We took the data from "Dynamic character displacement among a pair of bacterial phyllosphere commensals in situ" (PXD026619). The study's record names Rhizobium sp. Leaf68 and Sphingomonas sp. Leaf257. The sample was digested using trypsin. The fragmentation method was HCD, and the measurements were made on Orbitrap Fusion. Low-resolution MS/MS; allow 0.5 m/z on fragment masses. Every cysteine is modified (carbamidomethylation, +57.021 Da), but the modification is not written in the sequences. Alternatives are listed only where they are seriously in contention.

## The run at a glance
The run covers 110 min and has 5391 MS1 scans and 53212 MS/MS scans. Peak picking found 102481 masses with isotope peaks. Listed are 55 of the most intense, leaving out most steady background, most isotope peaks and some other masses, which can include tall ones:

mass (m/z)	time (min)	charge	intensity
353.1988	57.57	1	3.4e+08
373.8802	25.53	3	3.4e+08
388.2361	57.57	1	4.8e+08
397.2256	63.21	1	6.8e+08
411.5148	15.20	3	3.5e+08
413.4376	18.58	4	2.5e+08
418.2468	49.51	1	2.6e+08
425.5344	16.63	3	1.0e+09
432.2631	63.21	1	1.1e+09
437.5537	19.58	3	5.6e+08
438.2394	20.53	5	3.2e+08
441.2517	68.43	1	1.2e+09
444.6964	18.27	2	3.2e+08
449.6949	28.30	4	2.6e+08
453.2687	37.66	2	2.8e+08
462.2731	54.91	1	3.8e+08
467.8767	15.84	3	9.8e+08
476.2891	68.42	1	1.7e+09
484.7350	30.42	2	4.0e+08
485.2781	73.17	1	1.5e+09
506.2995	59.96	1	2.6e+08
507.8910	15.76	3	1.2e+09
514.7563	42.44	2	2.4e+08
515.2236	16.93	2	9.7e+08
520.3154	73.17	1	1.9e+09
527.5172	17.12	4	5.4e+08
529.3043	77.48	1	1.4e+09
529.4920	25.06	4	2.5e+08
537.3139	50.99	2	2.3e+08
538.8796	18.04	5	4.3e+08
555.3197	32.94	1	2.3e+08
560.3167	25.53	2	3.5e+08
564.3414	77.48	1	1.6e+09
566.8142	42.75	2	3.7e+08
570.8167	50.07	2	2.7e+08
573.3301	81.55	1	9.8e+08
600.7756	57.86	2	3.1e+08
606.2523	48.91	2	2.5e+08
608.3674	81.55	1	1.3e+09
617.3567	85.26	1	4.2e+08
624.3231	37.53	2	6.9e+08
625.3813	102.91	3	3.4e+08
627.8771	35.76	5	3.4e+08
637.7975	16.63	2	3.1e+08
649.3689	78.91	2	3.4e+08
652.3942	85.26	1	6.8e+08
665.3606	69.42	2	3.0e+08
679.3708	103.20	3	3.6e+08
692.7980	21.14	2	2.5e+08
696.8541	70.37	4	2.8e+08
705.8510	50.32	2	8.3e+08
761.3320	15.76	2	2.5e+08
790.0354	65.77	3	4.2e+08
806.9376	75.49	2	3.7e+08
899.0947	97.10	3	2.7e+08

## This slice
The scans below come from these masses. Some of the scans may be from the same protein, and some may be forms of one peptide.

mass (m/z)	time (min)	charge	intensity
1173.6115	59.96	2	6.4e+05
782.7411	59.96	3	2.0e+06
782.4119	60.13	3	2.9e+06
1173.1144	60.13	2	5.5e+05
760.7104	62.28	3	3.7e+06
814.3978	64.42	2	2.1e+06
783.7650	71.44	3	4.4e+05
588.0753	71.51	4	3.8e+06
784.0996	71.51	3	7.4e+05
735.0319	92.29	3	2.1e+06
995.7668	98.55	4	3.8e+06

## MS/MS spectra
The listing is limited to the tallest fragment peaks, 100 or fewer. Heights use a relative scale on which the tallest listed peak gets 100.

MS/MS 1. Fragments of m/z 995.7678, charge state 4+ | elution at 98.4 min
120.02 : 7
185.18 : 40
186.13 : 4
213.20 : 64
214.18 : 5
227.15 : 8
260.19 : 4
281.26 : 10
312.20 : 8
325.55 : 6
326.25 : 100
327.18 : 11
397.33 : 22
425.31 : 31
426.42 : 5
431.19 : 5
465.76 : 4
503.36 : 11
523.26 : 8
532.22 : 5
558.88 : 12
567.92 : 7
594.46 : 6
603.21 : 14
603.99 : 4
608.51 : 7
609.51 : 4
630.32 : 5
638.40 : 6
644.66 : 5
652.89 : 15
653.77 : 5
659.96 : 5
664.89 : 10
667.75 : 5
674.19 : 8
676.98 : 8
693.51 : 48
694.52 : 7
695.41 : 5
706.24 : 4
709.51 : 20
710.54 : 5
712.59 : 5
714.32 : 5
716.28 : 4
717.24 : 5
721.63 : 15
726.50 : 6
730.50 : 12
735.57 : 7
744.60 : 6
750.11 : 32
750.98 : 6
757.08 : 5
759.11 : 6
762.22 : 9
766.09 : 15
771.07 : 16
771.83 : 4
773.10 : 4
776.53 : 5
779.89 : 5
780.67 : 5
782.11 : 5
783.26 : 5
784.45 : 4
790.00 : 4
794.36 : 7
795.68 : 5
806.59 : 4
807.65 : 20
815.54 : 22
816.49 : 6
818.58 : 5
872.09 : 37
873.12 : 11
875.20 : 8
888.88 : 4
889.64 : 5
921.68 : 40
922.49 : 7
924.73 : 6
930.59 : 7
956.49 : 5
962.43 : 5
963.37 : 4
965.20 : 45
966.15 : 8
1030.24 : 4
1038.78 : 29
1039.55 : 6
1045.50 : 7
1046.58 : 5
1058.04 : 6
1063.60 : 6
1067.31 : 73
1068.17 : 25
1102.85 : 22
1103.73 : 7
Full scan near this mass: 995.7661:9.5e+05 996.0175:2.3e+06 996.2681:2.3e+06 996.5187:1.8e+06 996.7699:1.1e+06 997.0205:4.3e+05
Annotated peaks: 260.19 y2 +LK | 503.36 y5 +TAA | 930.59 y9 | 1045.50 y10 +D | 523.26 y10^2+ | 558.88 y11^2+ +A | 693.51 y14^2+ +PAT | 750.11 y15^2+ +I | 807.65 y16^2+ +D | 872.09 y17^2+ +E | 965.20 y19^2+ +SV | 1038.78 y20^2+ +F | 1067.31 y21^2+ +G | 1102.85 y22^2+ +A | 213.20 b2 +VI | 326.25 b3 +L | 425.31 b4 +V | 815.54 b17^2+ | 185.18 a2 | 397.33 a4 | 921.68 y28^3+ or y18^2+ | 120.02 imm. F | 426.42 b4 iso1 | 1046.58 y10 iso1
Best hit: VILVPESAHGTNPATAAFAGFSVEDIPATADGRVDTAALK 99%

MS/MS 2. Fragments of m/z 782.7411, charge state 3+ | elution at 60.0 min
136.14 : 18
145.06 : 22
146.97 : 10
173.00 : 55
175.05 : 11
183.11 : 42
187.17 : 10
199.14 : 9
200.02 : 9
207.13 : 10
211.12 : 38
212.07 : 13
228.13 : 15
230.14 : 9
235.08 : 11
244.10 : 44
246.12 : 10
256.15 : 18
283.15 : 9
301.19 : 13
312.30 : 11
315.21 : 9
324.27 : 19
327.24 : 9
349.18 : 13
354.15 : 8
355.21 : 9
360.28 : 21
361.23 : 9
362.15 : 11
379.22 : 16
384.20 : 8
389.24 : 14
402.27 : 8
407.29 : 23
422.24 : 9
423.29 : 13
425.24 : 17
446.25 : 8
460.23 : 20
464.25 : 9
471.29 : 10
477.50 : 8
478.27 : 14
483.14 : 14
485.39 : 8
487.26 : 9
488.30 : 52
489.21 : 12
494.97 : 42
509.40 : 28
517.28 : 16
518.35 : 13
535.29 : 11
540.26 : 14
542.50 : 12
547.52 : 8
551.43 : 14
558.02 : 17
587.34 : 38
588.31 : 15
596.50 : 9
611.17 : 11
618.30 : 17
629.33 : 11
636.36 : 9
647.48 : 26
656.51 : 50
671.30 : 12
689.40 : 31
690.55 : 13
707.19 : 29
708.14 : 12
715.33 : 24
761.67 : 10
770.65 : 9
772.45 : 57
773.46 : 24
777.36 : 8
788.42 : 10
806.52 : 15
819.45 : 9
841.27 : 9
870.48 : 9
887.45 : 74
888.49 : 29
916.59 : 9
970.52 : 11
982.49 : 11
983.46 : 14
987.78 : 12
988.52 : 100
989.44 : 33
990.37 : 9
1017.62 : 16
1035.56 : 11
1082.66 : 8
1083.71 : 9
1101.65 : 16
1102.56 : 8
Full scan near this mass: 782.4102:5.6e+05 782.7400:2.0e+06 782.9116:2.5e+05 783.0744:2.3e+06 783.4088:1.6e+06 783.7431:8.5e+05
Annotated peaks: 175.05 y1 +R | 246.12 y2 +A | 360.28 y3 +N | 488.30 y4 +Q | 587.34 y5 +V | 715.33 y6 +Q | 772.45 y7 +G | 887.45 y8 +N(+0.98) | 988.52 y9 +T | 494.97 y9^2+ | 1101.65 y10 +L | 656.51 y12^2+ +PI | 173.00 b2 +TA | 244.10 b3 +A | 407.29 b4 +Y | 478.27 b5 +A | 535.29 b6 +G | 636.36 b7 +T | 354.15 b8^2+ +A | 1035.56 b11 +VQT | 228.13 y2-H2O | 471.29 y4-NH3 | 389.24 b4-H2O | 460.23 b5-H2O | 517.28 b6-H2O | 618.30 b7-H2O | 689.40 b8-H2O | 379.22 a4 | 970.52 y19^2+ or y9-H2O | 136.14 imm. Y | 489.21 y4 iso1 | 588.31 y5 iso1 | 690.55 b8-H2O iso1 | 773.46 y7 iso1 | 888.49 y8 iso1 | 989.44 y9 iso1 | 1102.56 y10 iso1
Best hit: TAAYAGTAVQTPILTN(+0.98)GQVQNAR 98%

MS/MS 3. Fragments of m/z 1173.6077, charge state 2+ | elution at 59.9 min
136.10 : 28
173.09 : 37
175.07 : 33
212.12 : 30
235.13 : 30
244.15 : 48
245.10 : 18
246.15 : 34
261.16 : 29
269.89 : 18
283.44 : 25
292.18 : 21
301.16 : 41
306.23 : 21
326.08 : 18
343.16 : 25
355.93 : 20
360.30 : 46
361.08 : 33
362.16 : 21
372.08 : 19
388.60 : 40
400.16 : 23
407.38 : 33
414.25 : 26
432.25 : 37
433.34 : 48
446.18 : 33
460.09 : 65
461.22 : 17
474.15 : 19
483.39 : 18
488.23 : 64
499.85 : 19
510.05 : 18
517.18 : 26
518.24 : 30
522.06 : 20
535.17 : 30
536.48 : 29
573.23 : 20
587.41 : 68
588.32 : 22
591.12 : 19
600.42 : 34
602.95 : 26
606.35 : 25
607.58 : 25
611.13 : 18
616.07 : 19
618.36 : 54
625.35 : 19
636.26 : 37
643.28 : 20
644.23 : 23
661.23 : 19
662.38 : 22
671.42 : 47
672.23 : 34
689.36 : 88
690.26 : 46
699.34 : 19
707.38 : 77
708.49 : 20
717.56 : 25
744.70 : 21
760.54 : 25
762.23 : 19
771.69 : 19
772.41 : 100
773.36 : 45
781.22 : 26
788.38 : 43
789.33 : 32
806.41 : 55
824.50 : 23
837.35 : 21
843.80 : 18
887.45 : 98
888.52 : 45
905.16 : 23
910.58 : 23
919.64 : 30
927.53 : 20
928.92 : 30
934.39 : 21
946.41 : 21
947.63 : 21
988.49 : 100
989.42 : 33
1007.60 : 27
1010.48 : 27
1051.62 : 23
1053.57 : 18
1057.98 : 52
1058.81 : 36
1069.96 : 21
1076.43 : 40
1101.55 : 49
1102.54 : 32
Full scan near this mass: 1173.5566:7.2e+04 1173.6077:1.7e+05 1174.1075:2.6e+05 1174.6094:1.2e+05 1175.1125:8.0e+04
The same neutral mass as scan 2, at another charge and at about the same time. Recurring here: that scan's y2, y3, y4, y5, y7, y8, y9 and y10.
Annotated peaks: 175.07 y1 +R | 246.15 y2 +A | 360.30 y3 +N | 488.23 y4 +Q | 587.41 y5 +V | 772.41 y7 +GQ | 887.45 y8 +N(+0.98) | 988.49 y9 +T | 1101.55 y10 +L | 173.09 b2 +TA | 244.15 b3 +A | 535.17 b6 +YAG | 636.26 b7 +T | 707.38 b8 +A | 806.41 b9 +V | 934.39 b10 +Q | 343.16 y3-NH3 | 517.18 b6-H2O | 689.36 b8-H2O | 788.38 b9-H2O | 136.10 imm. Y | 588.32 y5 iso1 | 690.26 b8-H2O iso1 | 708.49 b8 iso1 | 773.36 y7 iso1 | 888.52 y8 iso1 | 989.42 y9 iso1 | 1102.54 y10 iso1
Best hit: TAAYAGTAVQTPILTN(+0.98)GQVQNAR 65%; else TAAYAGTAVQTPILTNGQ(+0.98)VQNAR 20%

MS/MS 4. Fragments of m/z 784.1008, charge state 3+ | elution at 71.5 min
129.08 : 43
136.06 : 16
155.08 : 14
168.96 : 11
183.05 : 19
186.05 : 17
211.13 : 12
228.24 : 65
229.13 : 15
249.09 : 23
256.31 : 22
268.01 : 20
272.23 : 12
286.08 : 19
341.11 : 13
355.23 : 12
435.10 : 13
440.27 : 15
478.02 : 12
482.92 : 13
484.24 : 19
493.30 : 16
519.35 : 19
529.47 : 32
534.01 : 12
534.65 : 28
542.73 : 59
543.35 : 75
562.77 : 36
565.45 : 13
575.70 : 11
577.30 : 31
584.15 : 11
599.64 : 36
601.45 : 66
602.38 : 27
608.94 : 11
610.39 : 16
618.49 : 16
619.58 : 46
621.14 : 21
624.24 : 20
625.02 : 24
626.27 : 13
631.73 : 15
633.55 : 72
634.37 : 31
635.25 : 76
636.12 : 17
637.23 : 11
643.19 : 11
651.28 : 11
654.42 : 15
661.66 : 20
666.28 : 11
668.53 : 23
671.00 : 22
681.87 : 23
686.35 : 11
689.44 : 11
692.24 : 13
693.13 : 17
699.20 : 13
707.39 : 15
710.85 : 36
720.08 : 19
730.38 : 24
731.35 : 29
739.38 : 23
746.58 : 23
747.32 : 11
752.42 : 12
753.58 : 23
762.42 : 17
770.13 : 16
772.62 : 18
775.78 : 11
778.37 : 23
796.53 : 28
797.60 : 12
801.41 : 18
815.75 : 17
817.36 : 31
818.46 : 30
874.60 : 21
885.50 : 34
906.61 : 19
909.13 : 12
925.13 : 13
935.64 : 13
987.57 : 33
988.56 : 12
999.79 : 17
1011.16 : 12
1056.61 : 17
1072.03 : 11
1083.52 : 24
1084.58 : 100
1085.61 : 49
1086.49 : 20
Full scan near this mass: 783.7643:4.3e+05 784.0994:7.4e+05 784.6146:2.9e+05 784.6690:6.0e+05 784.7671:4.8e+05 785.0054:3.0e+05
Annotated peaks: 601.45 y5 | 730.38 y6 +E | 817.36 y7 +S | 987.57 y9 +GL | 1084.58 y10 +P | 542.73 y10^2+ | 599.64 y11^2+ +L | 286.08 b3 +LGD | 885.50 b8 | 577.30 b11^2+ +PIG | 633.55 b12^2+ +L | 681.87 b13^2+ +P | 710.85 b14^2+ +G | 752.42 b7-H2O | 602.38 y5 iso1 | 988.56 y9 iso1 | 1085.61 y10 iso1
Best hit: LGDLSRKDPIGLPGLSEPETVR via the M+1 peak 80%

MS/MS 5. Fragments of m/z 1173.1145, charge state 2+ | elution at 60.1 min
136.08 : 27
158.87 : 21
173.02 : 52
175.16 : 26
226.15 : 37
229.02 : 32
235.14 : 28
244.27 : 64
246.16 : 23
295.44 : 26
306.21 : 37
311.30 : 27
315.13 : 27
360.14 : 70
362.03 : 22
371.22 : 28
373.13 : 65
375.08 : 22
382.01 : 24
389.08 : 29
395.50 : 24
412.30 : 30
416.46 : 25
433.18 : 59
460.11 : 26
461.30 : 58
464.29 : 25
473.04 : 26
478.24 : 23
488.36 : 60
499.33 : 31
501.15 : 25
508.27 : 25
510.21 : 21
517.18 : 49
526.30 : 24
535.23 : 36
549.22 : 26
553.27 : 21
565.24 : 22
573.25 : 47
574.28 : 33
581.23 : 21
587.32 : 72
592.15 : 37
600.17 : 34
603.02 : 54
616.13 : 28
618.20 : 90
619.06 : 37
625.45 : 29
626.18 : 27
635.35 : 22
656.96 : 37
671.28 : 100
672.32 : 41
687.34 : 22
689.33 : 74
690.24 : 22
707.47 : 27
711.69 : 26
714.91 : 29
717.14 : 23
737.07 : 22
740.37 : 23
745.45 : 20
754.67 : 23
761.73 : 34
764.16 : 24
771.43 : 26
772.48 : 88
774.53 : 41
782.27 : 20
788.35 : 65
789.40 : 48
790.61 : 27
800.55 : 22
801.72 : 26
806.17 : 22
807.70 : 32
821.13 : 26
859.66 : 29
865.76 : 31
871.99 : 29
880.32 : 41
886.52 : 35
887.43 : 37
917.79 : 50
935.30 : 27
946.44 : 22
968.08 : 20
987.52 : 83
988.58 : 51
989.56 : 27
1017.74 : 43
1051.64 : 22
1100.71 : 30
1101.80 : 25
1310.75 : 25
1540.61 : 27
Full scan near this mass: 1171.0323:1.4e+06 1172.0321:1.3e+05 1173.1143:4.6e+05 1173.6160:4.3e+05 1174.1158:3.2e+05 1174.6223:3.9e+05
Compared with scan 2, this peptide measures about 0.99 Da lighter. Recurring here: scan 2's b5, b6, y1, y2, y3, y4, y5 and y7.
Annotated peaks: 175.16 y1 +R | 246.16 y2 +A | 360.14 y3 +N | 488.36 y4 +Q | 587.32 y5 +V | 772.48 y7 +GQ | 886.52 y8 +N | 987.52 y9 +T | 1100.71 y10 +L | 1310.75 y12 +PI | 1051.64 y20^2+ | 173.02 b2 +TA | 244.27 b3 +A | 478.24 b5 +YA | 535.23 b6 +G | 707.47 b8 +TA | 226.15 b3-H2O | 389.08 b4-H2O | 460.11 b5-H2O | 517.18 b6-H2O | 689.33 b8-H2O | 788.35 b9-H2O | 136.08 imm. Y | 690.24 b8-H2O iso1 | 988.58 y9 iso1 | 1101.80 y10 iso1
Best hit: TAAYAGTAVQTPILTNGQVQNAR 99%

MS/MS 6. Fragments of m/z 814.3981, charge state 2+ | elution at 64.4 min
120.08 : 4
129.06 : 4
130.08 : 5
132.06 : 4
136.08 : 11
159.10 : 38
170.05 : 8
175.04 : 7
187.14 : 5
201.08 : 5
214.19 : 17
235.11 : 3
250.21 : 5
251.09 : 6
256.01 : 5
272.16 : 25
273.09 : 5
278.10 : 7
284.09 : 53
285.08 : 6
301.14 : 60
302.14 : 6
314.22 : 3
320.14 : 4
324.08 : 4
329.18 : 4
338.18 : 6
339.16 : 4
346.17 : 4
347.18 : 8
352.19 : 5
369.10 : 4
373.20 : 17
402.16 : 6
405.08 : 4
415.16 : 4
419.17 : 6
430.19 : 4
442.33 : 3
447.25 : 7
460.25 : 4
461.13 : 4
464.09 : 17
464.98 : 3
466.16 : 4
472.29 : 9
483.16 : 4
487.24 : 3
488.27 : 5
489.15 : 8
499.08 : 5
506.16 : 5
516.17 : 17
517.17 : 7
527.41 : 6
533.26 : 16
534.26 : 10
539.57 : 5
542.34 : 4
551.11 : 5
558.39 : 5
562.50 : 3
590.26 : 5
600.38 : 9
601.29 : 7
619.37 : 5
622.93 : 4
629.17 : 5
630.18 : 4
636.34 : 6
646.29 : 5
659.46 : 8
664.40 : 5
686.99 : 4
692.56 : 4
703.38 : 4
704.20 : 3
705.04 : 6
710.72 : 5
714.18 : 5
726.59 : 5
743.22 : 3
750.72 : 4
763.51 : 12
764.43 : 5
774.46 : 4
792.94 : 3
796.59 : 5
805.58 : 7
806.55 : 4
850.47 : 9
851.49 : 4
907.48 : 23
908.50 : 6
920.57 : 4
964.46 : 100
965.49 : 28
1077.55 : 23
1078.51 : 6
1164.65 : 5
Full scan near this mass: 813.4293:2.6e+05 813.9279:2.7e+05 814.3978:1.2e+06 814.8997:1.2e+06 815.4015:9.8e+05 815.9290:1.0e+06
Annotated peaks: 175.04 y1 +R | 272.16 y2 +P | 373.20 y3 +T | 472.29 y4 +V | 600.38 y5 +Q | 763.51 y6 +Y | 850.47 y7 +S | 907.48 y8 +G | 964.46 y9 +G | 1077.55 y10 +I | 1164.65 y11 +S | 301.14 b2 +WN | 464.09 b3 +Y | 284.09 b2-NH3 | 447.25 b3-NH3 | 533.26 b4-H2O | 646.29 b5-H2O | 703.38 b6-H2O | 636.34 a5 | 136.08 imm. Y | 464.98 b3 iso1 | 764.43 y6 iso1 | 851.49 y7 iso1 | 908.50 y8 iso1 | 965.49 y9 iso1 | 1078.51 y10 iso1
Best hit: WNYSIGGSYQVTPR 99%

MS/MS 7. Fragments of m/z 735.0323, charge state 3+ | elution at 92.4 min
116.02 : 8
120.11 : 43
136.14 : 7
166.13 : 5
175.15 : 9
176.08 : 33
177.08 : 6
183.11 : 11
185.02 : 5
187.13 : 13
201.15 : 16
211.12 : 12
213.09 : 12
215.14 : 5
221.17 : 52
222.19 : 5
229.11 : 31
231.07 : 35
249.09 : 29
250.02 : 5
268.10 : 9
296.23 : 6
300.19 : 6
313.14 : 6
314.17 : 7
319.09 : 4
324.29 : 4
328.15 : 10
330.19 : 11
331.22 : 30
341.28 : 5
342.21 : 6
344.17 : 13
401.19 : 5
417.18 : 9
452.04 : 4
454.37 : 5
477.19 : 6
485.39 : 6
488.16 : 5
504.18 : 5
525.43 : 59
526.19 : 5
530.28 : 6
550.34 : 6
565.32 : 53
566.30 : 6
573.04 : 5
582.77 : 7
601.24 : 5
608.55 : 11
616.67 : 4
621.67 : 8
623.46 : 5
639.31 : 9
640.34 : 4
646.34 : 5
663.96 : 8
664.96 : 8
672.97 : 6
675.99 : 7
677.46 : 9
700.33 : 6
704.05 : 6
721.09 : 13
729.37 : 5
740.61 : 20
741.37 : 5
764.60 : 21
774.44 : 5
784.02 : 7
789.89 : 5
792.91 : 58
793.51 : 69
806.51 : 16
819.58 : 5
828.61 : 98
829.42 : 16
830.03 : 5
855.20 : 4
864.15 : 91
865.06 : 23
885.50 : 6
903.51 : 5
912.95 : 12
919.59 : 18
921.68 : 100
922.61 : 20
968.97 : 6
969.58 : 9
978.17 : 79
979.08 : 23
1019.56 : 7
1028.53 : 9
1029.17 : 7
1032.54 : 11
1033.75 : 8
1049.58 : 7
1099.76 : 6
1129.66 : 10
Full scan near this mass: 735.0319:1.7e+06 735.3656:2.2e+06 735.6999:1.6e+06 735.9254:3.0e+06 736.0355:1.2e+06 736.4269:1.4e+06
Annotated peaks: 175.15 y1 +R | 331.22 y2 +R | 646.34 y5 +SID | 1049.58 y9 | 525.43 y9^2+ | 582.77 y10^2+ +D | 639.31 y11^2+ +I | 721.09 y12^2+ +Y | 764.60 y13^2+ +S | 792.91 y14^2+ +G | 828.61 y15^2+ +A | 864.15 y16^2+ +A | 921.68 y17^2+ +D | 978.17 y18^2+ +L | 1028.53 y19^2+ +T | 249.09 b2 +FT | 477.19 b4 +LD | 885.50 y8-NH3 | 1032.54 y9-NH3 | 231.07 b2-H2O | 344.17 b3-H2O | 530.28 b5-H2O | 221.17 a2 | 120.11 imm. F | 136.14 imm. Y
Best hit: FTLDAAGSYIDFANASIDRR 99%

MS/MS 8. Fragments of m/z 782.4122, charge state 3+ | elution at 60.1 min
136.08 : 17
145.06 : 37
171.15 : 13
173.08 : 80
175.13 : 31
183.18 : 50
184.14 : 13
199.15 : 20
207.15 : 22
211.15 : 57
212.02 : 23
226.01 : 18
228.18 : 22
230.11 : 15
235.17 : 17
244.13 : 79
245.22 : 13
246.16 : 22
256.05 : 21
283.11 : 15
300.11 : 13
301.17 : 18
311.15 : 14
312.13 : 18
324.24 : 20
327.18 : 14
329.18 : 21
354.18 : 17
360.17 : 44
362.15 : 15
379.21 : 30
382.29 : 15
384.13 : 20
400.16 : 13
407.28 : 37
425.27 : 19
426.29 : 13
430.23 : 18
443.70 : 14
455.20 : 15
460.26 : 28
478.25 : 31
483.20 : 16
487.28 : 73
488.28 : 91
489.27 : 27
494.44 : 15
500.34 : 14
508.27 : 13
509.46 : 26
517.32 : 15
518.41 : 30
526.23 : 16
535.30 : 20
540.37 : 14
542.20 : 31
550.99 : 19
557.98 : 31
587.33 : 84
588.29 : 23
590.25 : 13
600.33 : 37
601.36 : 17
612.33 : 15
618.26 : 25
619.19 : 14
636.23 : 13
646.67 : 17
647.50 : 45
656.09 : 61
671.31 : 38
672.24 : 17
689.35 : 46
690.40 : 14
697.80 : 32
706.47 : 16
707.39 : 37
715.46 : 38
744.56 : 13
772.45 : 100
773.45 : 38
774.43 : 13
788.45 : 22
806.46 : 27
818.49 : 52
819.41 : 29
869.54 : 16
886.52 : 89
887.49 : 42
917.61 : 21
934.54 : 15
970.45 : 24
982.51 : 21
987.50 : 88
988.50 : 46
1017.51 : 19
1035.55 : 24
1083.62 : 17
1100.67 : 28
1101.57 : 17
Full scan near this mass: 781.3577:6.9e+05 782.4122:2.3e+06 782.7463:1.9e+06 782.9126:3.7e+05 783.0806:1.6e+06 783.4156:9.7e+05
The same neutral mass as scan 5, in a different charge state and at about the same time. Shared peaks include that scan's y2, y3, y4, y5, y7, y8, y9 and y10.
Annotated peaks: 175.13 y1 +R | 246.16 y2 +A | 360.17 y3 +N | 488.28 y4 +Q | 587.33 y5 +V | 715.46 y6 +Q | 772.45 y7 +G | 886.52 y8 +N | 987.50 y9 +T | 494.44 y9^2+ | 1100.67 y10 +L | 550.99 y10^2+ | 656.09 y12^2+ +PI | 706.47 y13^2+ +T | 173.08 b2 +TA | 244.13 b3 +A | 407.28 b4 +Y | 478.25 b5 +A | 535.30 b6 +G | 636.23 b7 +T | 707.39 b8 +A | 806.46 b9 +V | 1035.55 b11 +QT | 518.41 b11^2+ | 228.18 y2-H2O | 1083.62 y10-NH3 | 460.26 b5-H2O | 618.26 b7-H2O | 689.35 b8-H2O | 788.45 b9-H2O | 1017.51 b11-H2O | 509.46 b11-H2O^2+ | 557.98 b12-H2O^2+ | 145.06 a2 | 934.54 b10 or y18^2+ | 970.45 y9-NH3 or y19^2+ | 136.08 imm. Y | 489.27 y4 iso1 | 588.29 y5 iso1 | 619.19 b7-H2O iso1 | 690.40 b8-H2O iso1 | 773.45 y7 iso1 | 887.49 y8 iso1 | 988.50 y9 iso1 | 1101.57 y10 iso1
Best hit: TAAYAGTAVQTPILTNGQVQNAR 99%

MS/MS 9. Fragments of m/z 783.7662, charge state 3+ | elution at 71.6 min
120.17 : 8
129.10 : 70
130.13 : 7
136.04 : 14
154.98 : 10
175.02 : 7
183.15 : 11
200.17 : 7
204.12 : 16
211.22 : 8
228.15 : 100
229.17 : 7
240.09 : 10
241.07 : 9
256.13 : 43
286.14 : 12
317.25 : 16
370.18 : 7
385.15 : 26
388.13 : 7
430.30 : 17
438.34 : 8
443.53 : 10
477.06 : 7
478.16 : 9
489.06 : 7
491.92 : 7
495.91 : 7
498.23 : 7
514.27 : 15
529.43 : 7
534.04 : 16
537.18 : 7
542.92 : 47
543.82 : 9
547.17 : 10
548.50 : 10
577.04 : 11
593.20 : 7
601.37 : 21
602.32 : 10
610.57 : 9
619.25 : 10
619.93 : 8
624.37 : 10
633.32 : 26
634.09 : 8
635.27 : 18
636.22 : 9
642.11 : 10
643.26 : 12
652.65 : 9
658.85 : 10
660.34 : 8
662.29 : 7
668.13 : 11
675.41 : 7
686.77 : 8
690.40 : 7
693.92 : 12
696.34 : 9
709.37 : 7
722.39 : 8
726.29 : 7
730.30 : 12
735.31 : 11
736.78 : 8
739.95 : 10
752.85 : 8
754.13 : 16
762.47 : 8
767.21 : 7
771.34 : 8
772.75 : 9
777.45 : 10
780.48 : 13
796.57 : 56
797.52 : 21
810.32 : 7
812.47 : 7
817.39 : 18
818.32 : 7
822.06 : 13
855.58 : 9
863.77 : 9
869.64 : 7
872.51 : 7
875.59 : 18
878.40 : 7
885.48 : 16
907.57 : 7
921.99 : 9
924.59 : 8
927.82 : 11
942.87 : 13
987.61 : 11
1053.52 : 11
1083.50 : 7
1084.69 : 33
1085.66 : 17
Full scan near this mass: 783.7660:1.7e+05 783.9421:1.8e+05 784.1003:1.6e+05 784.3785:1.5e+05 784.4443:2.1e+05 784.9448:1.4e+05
Annotated peaks: 175.02 y1 +R | 601.37 y5 | 730.30 y6 +E | 817.39 y7 +S | 987.61 y9 +GL | 1084.69 y10 +P | 542.92 y10^2+ | 286.14 b3 +LGD | 885.48 b8 | 443.53 b8^2+ | 491.92 b9^2+ +P | 548.50 b10^2+ +I | 577.04 b11^2+ +G | 633.32 b12^2+ +L | 767.21 b15^2+ +PGL | 256.13 y2-H2O | 624.37 b6-H2O or b12-H2O^2+ | 602.32 y5 iso1 | 818.32 y7 iso1 | 1085.66 y10 iso1
Best hit: LGDLSRKDPIGLPGLSEPETVR 99%

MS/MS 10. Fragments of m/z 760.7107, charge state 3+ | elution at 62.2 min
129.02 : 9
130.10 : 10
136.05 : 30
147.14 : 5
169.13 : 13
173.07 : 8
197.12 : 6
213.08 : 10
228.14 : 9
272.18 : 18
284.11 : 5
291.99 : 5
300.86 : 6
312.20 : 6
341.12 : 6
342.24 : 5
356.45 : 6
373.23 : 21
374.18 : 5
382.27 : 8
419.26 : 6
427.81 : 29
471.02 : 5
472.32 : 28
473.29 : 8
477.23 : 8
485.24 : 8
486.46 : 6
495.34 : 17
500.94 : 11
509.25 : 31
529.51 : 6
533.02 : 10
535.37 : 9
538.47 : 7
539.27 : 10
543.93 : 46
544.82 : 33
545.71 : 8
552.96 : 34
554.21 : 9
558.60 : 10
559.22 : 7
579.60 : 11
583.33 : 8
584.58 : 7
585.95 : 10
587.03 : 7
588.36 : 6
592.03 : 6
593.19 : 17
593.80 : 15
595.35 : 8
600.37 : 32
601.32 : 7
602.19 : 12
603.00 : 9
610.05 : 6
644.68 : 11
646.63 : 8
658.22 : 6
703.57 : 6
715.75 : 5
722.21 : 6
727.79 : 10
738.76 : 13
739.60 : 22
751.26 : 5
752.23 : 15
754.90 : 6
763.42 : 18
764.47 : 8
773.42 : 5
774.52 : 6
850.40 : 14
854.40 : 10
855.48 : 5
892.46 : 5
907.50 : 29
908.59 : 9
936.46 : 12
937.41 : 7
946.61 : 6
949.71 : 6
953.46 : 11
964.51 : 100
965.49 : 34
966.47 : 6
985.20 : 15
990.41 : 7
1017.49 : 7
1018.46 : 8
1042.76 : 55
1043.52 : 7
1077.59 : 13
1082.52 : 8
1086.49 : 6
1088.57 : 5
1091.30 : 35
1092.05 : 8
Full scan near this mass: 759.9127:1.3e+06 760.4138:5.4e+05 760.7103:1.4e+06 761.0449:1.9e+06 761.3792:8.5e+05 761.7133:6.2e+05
Relative to scan 6, this peptide measures about 652.33 Da heavier. The peaks in common include that scan's y3, y4, y5, y6, y7, y8, y9 and y10. Moved by the same mass: that scan's b2 to 953.46 (b8 here).
Annotated peaks: 272.18 y2 +PR | 373.23 y3 +T | 472.32 y4 +V | 600.37 y5 +Q | 763.42 y6 +Y | 382.27 y6^2+ | 850.40 y7 +S | 907.50 y8 +G | 964.51 y9 +G | 1077.59 y10 +I | 539.27 y10^2+ | 892.46 y15^2+ | 595.35 y15^3+ | 985.20 y17^2+ +AN | 1042.76 y18^2+ +D | 1091.30 y19^2+ +P | 727.79 y19^3+ | 197.12 b2 +VP | 312.20 b3 +D | 953.46 b8 | 477.23 b8^2+ | 602.19 b10^2+ +YS | 936.46 b8-NH3 | 169.13 a2 | 284.11 a3 | 1088.57 a9 | 136.05 imm. Y | 374.18 y3 iso1 | 473.29 y4 iso1 | 601.32 y5 iso1 | 764.47 y6 iso1 | 908.59 y8 iso1 | 937.41 b8-NH3 iso1 | 965.49 y9 iso1
Best hit: VPDANRWNYSIGGSYQVTPR 99%

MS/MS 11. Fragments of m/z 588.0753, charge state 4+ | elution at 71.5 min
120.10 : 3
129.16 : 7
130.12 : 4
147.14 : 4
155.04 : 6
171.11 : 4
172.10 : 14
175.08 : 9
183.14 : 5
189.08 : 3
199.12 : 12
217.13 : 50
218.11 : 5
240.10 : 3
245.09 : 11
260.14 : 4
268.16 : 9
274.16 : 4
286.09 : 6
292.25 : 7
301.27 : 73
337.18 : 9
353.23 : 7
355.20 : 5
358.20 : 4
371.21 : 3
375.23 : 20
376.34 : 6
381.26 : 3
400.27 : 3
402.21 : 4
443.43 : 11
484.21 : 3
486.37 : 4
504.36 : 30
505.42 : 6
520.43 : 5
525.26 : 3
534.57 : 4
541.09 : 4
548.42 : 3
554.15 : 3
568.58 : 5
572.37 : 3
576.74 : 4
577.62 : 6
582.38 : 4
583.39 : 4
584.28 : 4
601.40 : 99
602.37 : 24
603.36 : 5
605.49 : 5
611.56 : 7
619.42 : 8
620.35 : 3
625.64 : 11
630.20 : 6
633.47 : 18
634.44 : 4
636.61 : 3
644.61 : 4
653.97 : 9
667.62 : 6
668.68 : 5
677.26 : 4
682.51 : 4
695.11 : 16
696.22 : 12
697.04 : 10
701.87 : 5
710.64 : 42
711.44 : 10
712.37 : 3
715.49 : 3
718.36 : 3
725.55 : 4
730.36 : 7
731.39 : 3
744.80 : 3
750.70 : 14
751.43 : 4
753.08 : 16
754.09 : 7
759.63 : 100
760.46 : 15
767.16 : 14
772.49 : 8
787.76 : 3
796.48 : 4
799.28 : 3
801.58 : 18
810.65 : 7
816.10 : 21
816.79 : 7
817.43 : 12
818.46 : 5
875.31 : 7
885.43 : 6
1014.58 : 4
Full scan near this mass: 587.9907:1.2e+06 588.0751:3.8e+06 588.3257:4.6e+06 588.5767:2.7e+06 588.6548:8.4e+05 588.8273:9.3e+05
The same neutral mass as scan 9, at another charge and at about the same time. The peaks in common include that scan's b8, b8^2+, b12^2+, b15^2+, y1, y5, y6 and y7.
Annotated peaks: 175.08 y1 +R | 274.16 y2 +V | 375.23 y3 +T | 504.36 y4 +E | 601.40 y5 +P | 301.27 y5^2+ | 730.36 y6 +E | 817.43 y7 +S | 171.11 b2 +LG | 286.09 b3 +D | 885.43 b8 | 443.43 b8^2+ | 633.47 b12^2+ | 710.64 b14^2+ +PG | 767.16 b15^2+ +L | 268.16 b3-H2O | 801.58 b16-H2O^2+ | 376.34 y3 iso1 | 505.42 y4 iso1 | 602.37 y5 iso1 | 731.39 y6 iso1 | 818.46 y7 iso1
Best hit: LGDLSRKDPIGLPGLSEPETVR 99%

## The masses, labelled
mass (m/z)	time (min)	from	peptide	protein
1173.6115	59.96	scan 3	TAAYAGTAVQTPILTN(+0.98)GQVQNAR (site uncertain)	Outer membrane protein transport protein (A0ABU5LNF4)
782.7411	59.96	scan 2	TAAYAGTAVQTPILTN(+0.98)GQVQNAR	Outer membrane protein transport protein (A0ABU5LNF4)
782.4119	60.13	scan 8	TAAYAGTAVQTPILTNGQVQNAR	Outer membrane protein transport protein (A0ABU5LNF4)
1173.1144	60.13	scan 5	TAAYAGTAVQTPILTNGQVQNAR	Outer membrane protein transport protein (A0ABU5LNF4)
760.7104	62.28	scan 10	VPDANRWNYSIGGSYQVTPR	Outer membrane protein transport protein (A0ABU5LNF4)
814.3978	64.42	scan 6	WNYSIGGSYQVTPR	Outer membrane protein transport protein (A0ABU5LNF4)
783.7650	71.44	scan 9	LGDLSRKDPIGLPGLSEPETVR	gcvPB
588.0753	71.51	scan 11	LGDLSRKDPIGLPGLSEPETVR	gcvPB
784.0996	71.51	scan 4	LGDLSRKDPIGLPGLSEPETVR via the M+1 peak (uncertain)	gcvPB, if the peptide is right
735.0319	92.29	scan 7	FTLDAAGSYIDFANASIDRR	Outer membrane protein transport protein (A0ABU5LNF4)
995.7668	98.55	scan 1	VILVPESAHGTNPATAAFAGFSVEDIPATADGRVDTAALK	a variant or close relative of gcvPB

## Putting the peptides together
- Scans 1, 9 and 11: 2 peptides of glycine dehydrogenase (aminomethyl-transferring) (gcvPB, A0A7Y7UQV4, Sphingomonas sanguinis) or of its close relatives. Scan 4 may belong here too.
- Scans 2, 3, 5, 6, 7, 8 and 10: 4 peptides of Outer membrane protein transport protein (N4G62_05460, A0ABU5LNF4, Sphingomonas sanguinis). These scans cover residues 363-425 of its 437 residues.